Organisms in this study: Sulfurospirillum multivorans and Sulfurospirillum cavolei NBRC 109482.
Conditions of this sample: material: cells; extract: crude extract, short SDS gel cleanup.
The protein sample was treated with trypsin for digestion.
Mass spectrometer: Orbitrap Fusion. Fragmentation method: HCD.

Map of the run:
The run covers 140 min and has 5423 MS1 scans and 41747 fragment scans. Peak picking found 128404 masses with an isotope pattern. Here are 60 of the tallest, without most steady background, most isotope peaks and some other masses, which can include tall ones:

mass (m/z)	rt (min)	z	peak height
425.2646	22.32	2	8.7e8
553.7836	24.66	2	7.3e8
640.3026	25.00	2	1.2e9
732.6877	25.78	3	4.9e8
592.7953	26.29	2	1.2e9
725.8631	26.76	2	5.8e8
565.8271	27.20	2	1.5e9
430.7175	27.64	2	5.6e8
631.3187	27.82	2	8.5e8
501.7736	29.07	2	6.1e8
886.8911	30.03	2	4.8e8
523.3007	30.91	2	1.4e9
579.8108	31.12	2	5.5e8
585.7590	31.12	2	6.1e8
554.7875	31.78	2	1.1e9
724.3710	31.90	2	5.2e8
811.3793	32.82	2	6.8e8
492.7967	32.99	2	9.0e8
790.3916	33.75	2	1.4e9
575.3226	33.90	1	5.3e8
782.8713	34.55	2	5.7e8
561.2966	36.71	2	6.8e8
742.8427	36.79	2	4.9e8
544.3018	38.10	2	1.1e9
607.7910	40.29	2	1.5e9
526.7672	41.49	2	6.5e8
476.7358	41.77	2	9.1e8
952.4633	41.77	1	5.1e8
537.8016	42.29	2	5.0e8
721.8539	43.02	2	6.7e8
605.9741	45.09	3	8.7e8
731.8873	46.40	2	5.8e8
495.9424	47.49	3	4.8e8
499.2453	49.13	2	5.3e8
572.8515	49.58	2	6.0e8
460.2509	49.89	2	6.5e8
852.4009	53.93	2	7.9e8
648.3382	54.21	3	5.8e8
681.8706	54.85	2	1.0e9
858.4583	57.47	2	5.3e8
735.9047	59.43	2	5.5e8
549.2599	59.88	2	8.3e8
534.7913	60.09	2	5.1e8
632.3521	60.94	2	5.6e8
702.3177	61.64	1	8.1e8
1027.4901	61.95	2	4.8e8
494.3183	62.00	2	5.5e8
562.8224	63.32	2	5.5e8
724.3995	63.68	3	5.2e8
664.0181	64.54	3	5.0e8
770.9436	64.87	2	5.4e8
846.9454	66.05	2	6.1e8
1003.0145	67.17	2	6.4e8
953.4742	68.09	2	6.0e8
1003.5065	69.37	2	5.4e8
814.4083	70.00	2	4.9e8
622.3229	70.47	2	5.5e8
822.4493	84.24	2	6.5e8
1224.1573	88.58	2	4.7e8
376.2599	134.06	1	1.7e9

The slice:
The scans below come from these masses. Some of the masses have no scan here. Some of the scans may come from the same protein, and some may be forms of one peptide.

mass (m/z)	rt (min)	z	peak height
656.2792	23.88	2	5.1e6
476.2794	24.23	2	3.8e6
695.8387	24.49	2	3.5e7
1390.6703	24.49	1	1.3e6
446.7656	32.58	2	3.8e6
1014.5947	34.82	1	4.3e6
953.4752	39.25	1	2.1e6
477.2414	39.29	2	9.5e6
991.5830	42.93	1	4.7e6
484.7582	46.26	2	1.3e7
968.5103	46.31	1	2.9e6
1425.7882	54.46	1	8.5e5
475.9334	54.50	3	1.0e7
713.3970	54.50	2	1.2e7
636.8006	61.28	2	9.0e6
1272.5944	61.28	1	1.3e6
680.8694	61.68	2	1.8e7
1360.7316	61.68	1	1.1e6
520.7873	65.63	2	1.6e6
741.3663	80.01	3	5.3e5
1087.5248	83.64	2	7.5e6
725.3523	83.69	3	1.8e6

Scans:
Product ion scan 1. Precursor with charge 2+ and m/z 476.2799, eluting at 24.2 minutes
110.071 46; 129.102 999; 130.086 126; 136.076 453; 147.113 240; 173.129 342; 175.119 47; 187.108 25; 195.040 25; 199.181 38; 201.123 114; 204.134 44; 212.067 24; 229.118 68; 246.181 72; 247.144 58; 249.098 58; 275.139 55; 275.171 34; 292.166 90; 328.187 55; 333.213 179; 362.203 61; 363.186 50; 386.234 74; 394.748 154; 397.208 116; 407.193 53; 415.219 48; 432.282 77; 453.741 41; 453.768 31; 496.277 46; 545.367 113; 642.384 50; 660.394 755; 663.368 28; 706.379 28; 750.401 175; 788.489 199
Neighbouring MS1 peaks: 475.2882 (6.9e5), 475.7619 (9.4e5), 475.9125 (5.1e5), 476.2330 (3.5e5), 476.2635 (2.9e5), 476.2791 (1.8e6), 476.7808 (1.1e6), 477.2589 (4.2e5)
Peak assignments:
147.113  y1+ +K
246.181  y2+ +V
333.213  y3+ +S
432.282  y4+ +V
545.367  y5+ +L
660.394  y6+ +D
788.489  y7+ +K
394.748  y7++
292.166  b2+ +YK
407.193  b3+ +D
706.379  b6+ +LVS
129.102  y1-H2O+
130.086  y1-NH3+
642.384  y6-H2O+
386.234  y7-NH3++
275.139  b2-NH3+
187.108  int. VS
229.118  int. DL
328.187  int. DLV
415.219  int. DLVS
136.076  imm. Y
Best candidate: YKDLVSVK
Estimated probability: 99%
Protein: Proline--tRNA ligase (proS, A0AA86ALQ0)
Probably mixed in: SLSSTISAGK/2 at m/z 475.76, with b2+ 201.123, y2+ 204.134, y3+ 275.171, y4+ 362.203, y7+ 663.368, y8+ 750.401

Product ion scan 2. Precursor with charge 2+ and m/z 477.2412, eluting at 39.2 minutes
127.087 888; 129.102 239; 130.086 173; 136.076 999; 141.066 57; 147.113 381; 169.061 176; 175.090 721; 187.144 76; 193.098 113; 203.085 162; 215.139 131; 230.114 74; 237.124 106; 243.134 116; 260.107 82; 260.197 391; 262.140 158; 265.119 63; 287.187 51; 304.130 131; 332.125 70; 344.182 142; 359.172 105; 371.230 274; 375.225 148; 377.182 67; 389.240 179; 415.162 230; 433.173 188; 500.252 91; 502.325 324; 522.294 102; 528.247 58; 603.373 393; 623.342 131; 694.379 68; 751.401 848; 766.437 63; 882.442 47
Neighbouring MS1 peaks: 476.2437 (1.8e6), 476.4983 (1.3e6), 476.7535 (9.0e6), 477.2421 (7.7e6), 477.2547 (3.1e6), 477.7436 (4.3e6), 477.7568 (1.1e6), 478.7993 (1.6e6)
Peak assignments:
147.113  y1+ +K
262.140  y2+ +D
375.225  y3+ +L
522.294  y4+ +F
623.342  y5+ +T
694.379  y6+ +A
751.401  y7+ +G
882.442  y8+ +M
203.085  b2+ +AM
260.107  b3+ +G
129.102  y1-H2O+
130.086  y1-NH3+
175.090  a2+
230.114  int. GAT
377.182  int. GATF
Best candidate: AMGATFLDK
Estimated probability: 99%
Protein: Proline--tRNA ligase (proS, A0AA86ALQ0)

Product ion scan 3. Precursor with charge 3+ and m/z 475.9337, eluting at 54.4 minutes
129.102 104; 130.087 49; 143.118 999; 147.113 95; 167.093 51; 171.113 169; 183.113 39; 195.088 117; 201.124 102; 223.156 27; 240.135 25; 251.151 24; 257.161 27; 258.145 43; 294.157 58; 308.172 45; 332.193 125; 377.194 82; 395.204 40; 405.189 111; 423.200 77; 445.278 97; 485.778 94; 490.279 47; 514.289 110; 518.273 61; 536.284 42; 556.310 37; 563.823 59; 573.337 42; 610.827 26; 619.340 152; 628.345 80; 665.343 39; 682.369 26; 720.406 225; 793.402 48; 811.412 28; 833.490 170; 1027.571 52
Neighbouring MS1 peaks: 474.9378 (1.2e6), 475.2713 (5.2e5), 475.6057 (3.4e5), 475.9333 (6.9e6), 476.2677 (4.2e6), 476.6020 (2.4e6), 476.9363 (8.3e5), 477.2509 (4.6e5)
Peak assignments:
147.113  y1+ +K
332.193  y3+ +GQ
445.278  y4+ +L
573.337  y5+ +Q
720.406  y6+ +F
833.490  y7+ +I
485.778  y8++ +H
1027.571  y9+ +G
514.289  y9++
563.823  y10++ +V
628.345  y11++ +E
171.113  b2+ +GI
129.102  y1-H2O+
130.087  y1-NH3+
257.161  y2-H2O+
258.145  y2-NH3+
556.310  y5-NH3+
619.340  y11-H2O++
143.118  a2+
167.093  int. GH-CO
195.088  int. GH
223.156  int. HI-CO
251.151  int. HI
294.157  int. VGH
308.172  int. GHI
423.200  int. EVGH
Best candidate: GIEVGHIFQLGQK
Estimated probability: 99%
Protein: Proline--tRNA ligase (proS, A0AA86ALQ0)

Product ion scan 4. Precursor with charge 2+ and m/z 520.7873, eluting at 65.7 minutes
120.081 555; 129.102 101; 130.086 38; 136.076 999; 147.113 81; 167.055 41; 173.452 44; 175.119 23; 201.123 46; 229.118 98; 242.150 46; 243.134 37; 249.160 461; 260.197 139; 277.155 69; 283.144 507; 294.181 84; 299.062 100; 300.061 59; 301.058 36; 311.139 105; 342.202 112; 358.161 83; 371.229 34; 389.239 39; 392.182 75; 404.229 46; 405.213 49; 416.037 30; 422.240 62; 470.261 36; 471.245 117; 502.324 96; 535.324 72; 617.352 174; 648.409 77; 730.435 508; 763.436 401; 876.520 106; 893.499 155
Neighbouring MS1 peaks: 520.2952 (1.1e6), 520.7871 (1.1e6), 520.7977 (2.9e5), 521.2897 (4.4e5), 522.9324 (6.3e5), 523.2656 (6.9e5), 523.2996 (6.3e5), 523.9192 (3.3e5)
Peak assignments:
147.113  y1+ +K
260.197  y2+ +L
389.239  y3+ +E
502.324  y4+ +L
617.352  y5+ +D
730.435  y6+ +I
893.499  y7+ +Y
311.139  b2+ +FY
129.102  y1-H2O+
130.086  y1-NH3+
371.229  y3-H2O+
283.144  a2+
201.123  int. ID-CO
229.118  int. ID
243.134  int. LE
249.160  int. YI-CO
277.155  int. YI
342.202  int. IDL
358.161  int. DLE
392.182  int. YID
471.245  int. IDLE
120.081  imm. F
136.076  imm. Y
Best candidate: FYIDLELK
Estimated probability: 99%
Protein: Proline--tRNA ligase (proS, A0AA86ALQ0)

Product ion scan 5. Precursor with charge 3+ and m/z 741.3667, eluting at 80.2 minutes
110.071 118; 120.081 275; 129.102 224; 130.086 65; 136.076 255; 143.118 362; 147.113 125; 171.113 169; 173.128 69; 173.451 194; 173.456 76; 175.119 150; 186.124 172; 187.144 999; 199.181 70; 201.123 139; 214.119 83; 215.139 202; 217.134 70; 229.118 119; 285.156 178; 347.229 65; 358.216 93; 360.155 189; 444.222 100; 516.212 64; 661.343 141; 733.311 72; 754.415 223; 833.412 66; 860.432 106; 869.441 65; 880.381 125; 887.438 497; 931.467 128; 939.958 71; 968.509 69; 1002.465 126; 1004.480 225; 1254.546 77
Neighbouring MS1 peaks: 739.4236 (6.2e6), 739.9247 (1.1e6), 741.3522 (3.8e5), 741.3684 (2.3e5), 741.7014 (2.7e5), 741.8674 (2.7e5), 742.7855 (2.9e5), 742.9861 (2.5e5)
Peak assignments:
147.113  y1+ +K
347.229  y3+ +SI
754.415  y6+ +PFY
869.441  y7+ +D
968.509  y8+ +V
939.958  y15++
1004.480  y16++ +E
215.139  b2+ +TI
129.102  y1-H2O+
130.086  y1-NH3+
187.144  a2+
360.155  int. DPF
120.081  imm. F
136.076  imm. Y
Best candidate: TIEDVC[Carbamidomethyl]NFFKVDPFYSIK
Estimated probability: 90%
Protein: Proline--tRNA ligase (proS, A0AA86ALQ0)

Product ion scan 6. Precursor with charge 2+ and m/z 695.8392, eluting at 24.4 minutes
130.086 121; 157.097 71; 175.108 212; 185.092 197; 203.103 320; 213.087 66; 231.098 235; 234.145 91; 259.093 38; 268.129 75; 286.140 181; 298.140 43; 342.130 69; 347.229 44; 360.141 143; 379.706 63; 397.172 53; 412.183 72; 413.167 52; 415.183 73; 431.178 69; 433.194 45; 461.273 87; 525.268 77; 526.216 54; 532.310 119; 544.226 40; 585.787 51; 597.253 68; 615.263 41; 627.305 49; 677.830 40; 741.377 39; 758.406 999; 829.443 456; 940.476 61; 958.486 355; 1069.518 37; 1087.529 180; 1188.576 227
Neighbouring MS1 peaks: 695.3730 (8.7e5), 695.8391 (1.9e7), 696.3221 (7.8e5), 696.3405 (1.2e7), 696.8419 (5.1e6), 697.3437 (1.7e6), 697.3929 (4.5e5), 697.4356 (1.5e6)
Peak assignments:
234.145  y2+ +SK
347.229  y3+ +L
461.273  y4+ +N
532.310  y5+ +A
758.406  y7+ +PE
379.706  y7++
829.443  y8+ +A
958.486  y9+ +E
1087.529  y10+ +E
1188.576  y11+ +T
203.103  b2+ +TT
433.194  b4+ +TE
130.086  y1-NH3+
741.377  y7-NH3+
940.476  y9-H2O+
1069.518  y10-H2O+
585.787  y11-H2O++
185.092  b2-H2O+
286.140  b3-H2O+
415.183  b4-H2O+
544.226  b5-H2O+
615.263  b6-H2O+
175.108  a2+
213.087  int. TE-H2O
231.098  int. TE
259.093  int. EE
298.140  int. EAP
342.130  int. TEE-H2O
360.141  int. TEE
412.183  int. PEAN
431.178  int. TEEA
525.268  int. PEANL
Best candidate: TTTEEAPEANLSK
Estimated probability: 99%
Protein: Proline--tRNA ligase (proS, A0AA86ALQ0)

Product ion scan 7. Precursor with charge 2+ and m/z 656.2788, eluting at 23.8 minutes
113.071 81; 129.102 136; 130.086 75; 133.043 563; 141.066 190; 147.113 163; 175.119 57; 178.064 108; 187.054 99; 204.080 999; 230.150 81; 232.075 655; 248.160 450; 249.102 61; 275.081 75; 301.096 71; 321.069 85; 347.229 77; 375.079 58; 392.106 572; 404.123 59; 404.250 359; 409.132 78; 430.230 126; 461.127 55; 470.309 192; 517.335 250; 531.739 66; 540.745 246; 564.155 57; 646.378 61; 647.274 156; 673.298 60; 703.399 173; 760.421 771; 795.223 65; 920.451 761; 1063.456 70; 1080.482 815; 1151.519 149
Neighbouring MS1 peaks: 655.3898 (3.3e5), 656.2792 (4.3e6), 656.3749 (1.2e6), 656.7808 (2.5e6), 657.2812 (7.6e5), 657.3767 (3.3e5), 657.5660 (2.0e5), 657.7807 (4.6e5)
Peak assignments:
147.113  y1+ +K
248.160  y2+ +T
347.229  y3+ +V
404.250  y4+ +G
517.335  y5+ +L
646.378  y6+ +E
703.399  y7+ +G
760.421  y8+ +G
920.451  y9+ +C[Carbamidomethyl]
1080.482  y10+ +C[Carbamidomethyl]
540.745  y10++
1151.519  y11+ +A
232.075  b2+ +C[Carbamidomethyl]A
392.106  b3+ +C[Carbamidomethyl]
795.223  b7+
129.102  y1-H2O+
130.086  y1-NH3+
230.150  y2-H2O+
1063.456  y10-NH3+
531.739  y10-H2O++
133.043  a1+
204.080  a2+
647.274  precursor-H2O++
275.081  int. C[Carbamidomethyl]GG
321.069  int. C[Carbamidomethyl]C[Carbamidomethyl]
404.123  int. C[Carbamidomethyl]GGE
Best candidate: C[Carbamidomethyl]AC[Carbamidomethyl]C[Carbamidomethyl]GGELGVTK
Estimated probability: 99%
Protein: Proline--tRNA ligase (proS, A0AA86ALQ0)

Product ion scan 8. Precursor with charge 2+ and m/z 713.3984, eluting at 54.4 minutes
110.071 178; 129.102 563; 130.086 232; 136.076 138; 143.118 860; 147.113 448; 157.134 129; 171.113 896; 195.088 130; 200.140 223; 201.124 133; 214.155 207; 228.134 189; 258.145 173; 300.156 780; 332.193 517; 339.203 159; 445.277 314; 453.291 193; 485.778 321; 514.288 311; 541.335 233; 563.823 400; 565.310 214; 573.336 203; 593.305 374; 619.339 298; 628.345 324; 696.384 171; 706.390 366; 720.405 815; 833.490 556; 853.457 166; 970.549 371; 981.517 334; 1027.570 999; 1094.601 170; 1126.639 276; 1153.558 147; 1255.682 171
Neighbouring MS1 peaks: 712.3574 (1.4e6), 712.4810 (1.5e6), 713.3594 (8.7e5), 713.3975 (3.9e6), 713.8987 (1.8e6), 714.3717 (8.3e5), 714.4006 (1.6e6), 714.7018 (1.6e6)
Same neutral mass as scan 3, at another charge and at about the same time. Recurring here: scan 3's y5+, y6+, y7+, y8++, y9+, y9++, y10++ and y11++.
Peak assignments:
147.113  y1+ +K
332.193  y3+ +GQ
445.277  y4+ +L
573.336  y5+ +Q
720.405  y6+ +F
833.490  y7+ +I
970.549  y8+ +H
485.778  y8++
1027.570  y9+ +G
514.288  y9++
1126.639  y10+ +V
563.823  y10++
1255.682  y11+ +E
628.345  y11++
171.113  b2+ +GI
300.156  b3+ +E
593.305  b6+ +VGH
706.390  b7+ +I
853.457  b8+ +F
981.517  b9+ +Q
1094.601  b10+ +L
129.102  y1-H2O+
130.086  y1-NH3+
258.145  y2-NH3+
619.339  y11-H2O++
143.118  a2+
565.310  a6+
195.088  int. GH
110.071  imm. H
Best candidate: GIEVGHIFQLGQK
Estimated probability: 99%
Protein: Proline--tRNA ligase (proS, A0AA86ALQ0)

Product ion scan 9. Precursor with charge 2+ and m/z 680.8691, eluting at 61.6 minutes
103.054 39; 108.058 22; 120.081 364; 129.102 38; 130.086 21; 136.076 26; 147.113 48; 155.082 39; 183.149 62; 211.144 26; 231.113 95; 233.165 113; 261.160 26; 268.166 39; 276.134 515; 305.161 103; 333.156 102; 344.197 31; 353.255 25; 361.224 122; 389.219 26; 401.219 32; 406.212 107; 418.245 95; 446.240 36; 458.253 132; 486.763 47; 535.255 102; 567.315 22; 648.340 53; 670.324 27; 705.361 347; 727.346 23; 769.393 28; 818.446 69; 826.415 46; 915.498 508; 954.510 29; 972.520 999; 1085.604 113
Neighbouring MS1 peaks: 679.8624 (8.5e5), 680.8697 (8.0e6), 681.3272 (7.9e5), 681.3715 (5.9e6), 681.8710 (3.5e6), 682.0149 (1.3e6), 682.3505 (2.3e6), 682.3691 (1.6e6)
Peak assignments:
147.113  y1+ +K
406.212  y3+ +C[Carbamidomethyl]V
535.255  y4+ +E
648.340  y5+ +L
705.361  y6+ +G
818.446  y7+ +I
915.498  y8+ +P
458.253  y8++
972.520  y9+ +G
486.763  y9++
1085.604  y10+ +I
276.134  b3+ +AGF
389.219  b4+ +I
446.240  b5+ +G
129.102  y1-H2O+
130.086  y1-NH3+
954.510  y9-H2O+
361.224  a4+
418.245  a5+
155.082  int. GP
183.149  int. PI-CO
211.144  int. PI
233.165  int. FI-CO
261.160  int. FI
268.166  int. IGP
670.324  int. PIGLEC[Carbamidomethyl]
120.081  imm. F
Best candidate: AGFIGPIGLEC[Carbamidomethyl]VK
Estimated probability: 99%
Protein: Proline--tRNA ligase (proS, A0AA86ALQ0)

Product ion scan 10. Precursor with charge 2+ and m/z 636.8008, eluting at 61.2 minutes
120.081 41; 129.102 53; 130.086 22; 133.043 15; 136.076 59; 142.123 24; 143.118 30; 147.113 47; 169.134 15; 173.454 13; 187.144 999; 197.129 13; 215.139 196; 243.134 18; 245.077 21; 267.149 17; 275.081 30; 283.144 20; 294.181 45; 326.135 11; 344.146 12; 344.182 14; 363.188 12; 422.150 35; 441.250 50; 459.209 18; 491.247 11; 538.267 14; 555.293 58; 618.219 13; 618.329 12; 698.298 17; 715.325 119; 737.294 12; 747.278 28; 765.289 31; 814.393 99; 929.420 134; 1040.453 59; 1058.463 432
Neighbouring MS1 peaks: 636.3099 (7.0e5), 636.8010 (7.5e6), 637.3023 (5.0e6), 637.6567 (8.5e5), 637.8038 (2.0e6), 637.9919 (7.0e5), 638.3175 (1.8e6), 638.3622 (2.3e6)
Peak assignments:
147.113  y1+ +K
294.181  y2+ +F
441.250  y3+ +F
555.293  y4+ +N
715.325  y5+ +C[Carbamidomethyl]
814.393  y6+ +V
929.420  y7+ +D
1058.463  y8+ +E
215.139  b2+ +TI
344.182  b3+ +E
459.209  b4+ +D
129.102  y1-H2O+
130.086  y1-NH3+
538.267  y4-NH3+
698.298  y5-NH3+
1040.453  y8-H2O+
197.129  b2-H2O+
187.144  a2+
243.134  int. IE
245.077  int. ED
275.081  int. C[Carbamidomethyl]N
326.135  int. EDV-H2O
344.146  int. EDV
422.150  int. C[Carbamidomethyl]NF
120.081  imm. F
133.043  imm. C(cam)
Best candidate: TIEDVC[Carbamidomethyl]NFFK
Estimated probability: 99%
Protein: Proline--tRNA ligase (proS, A0AA86ALQ0)

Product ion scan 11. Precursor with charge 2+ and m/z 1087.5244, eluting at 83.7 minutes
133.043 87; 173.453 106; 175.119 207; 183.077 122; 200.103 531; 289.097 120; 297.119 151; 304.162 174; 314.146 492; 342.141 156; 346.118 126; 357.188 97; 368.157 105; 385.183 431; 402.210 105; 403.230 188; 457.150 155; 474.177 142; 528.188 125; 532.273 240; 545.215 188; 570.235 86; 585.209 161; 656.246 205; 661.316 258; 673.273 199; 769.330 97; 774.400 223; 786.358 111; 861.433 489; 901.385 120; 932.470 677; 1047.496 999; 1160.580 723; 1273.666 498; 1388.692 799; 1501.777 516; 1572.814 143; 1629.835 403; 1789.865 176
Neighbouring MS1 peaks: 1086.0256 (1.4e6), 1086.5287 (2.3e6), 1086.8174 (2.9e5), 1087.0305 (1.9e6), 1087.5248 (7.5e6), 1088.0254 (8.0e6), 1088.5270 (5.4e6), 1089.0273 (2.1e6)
Peak assignments:
175.119  y1+ +R
304.162  y2+ +E
403.230  y3+ +V
532.273  y4+ +E
661.316  y5+ +E
774.400  y6+ +L
861.433  y7+ +S
932.470  y8+ +A
1047.496  y9+ +D
1160.580  y10+ +L
1273.666  y11+ +L
1388.692  y12+ +D
1501.777  y13+ +L
1572.814  y14+ +A
1629.835  y15+ +G
1789.865  y16+ +C[Carbamidomethyl]
200.103  b2+ +AQ
314.146  b3+ +N
385.183  b4+ +A
545.215  b5+ +C[Carbamidomethyl]
673.273  b7+ +GA
786.358  b8+ +L
901.385  b9+ +D
183.077  b2-NH3+
297.119  b3-NH3+
368.157  b4-NH3+
528.188  b5-NH3+
585.209  b6-NH3+
656.246  b7-NH3+
769.330  b8-NH3+
357.188  a4+
289.097  int. AC[Carbamidomethyl]G
346.118  int. NAC[Carbamidomethyl]
474.177  int. QNAC[Carbamidomethyl]
133.043  imm. C(cam)
Best candidate: AQNAC[Carbamidomethyl]GALDLLDASLEEVER
Estimated probability: 99%
Protein: Proline--tRNA ligase (proS, A0AA86ALQ0)

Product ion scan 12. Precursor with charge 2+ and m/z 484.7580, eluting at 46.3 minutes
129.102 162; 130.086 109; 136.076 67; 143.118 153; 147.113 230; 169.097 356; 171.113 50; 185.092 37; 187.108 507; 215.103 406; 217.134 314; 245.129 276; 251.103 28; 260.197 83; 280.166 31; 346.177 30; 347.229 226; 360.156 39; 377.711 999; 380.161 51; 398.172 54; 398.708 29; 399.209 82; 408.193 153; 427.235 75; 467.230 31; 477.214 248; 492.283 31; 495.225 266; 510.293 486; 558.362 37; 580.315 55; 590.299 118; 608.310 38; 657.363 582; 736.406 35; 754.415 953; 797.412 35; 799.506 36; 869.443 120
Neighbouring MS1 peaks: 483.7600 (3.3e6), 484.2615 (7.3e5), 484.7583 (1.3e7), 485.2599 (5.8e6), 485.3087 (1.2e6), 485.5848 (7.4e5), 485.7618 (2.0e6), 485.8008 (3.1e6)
Compared with scan 5, the neutral mass is about 1253.58 Da lighter. Shared peaks include scan 5's y1+, y3+, y6+ and y7+.
Peak assignments:
147.113  y1+ +K
260.197  y2+ +I
347.229  y3+ +S
510.293  y4+ +Y
657.363  y5+ +F
754.415  y6+ +P
377.711  y6++
869.443  y7+ +D
215.103  b2+ +VD
129.102  y1-H2O+
130.086  y1-NH3+
492.283  y4-H2O+
736.406  y6-H2O+
187.108  a2+
217.134  int. PF-CO
245.129  int. PF
251.103  int. YS
360.156  int. DPF
380.161  int. FYS-H2O
398.172  int. FYS
408.193  int. PFY
495.225  int. PFYS
608.310  int. PFYSI
136.076  imm. Y
Best candidate: VDPFYSIK
Estimated probability: 99%
Protein: Proline--tRNA ligase (proS, A0AA86ALQ0)

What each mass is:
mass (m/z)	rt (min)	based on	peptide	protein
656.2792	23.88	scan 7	C[Carbamidomethyl]AC[Carbamidomethyl]C[Carbamidomethyl]GGELGVTK	proS
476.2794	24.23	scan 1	YKDLVSVK	proS
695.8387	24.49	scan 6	TTTEEAPEANLSK	proS
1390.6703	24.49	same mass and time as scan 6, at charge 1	TTTEEAPEANLSK	proS
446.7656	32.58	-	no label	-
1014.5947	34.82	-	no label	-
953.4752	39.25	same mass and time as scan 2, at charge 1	AMGATFLDK	proS
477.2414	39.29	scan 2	AMGATFLDK	proS
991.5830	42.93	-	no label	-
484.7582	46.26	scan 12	VDPFYSIK	proS
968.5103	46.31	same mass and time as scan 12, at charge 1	VDPFYSIK	proS
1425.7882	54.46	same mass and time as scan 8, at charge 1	GIEVGHIFQLGQK	proS
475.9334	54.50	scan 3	GIEVGHIFQLGQK	proS
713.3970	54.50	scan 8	GIEVGHIFQLGQK	proS
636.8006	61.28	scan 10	TIEDVC[Carbamidomethyl]NFFK	proS
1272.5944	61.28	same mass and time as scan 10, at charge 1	TIEDVC[Carbamidomethyl]NFFK	proS
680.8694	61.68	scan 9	AGFIGPIGLEC[Carbamidomethyl]VK	proS
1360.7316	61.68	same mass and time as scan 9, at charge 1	AGFIGPIGLEC[Carbamidomethyl]VK	proS
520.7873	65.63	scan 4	FYIDLELK	proS
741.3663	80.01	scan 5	TIEDVC[Carbamidomethyl]NFFKVDPFYSIK	proS
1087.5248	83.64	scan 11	AQNAC[Carbamidomethyl]GALDLLDASLEEVER	proS
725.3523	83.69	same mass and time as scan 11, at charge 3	AQNAC[Carbamidomethyl]GALDLLDASLEEVER	proS

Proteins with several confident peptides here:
- Scans 1, 2, 3, 4, 5, 6, 7, 8, 9, 10, 11 and 12: 11 peptides of Proline--tRNA ligase (proS, A0AA86ALQ0). These scans cover residues 242-254, 262-279, 309-328, 333-353, 382-389, 394-418 and 422-430 of its 567 residues.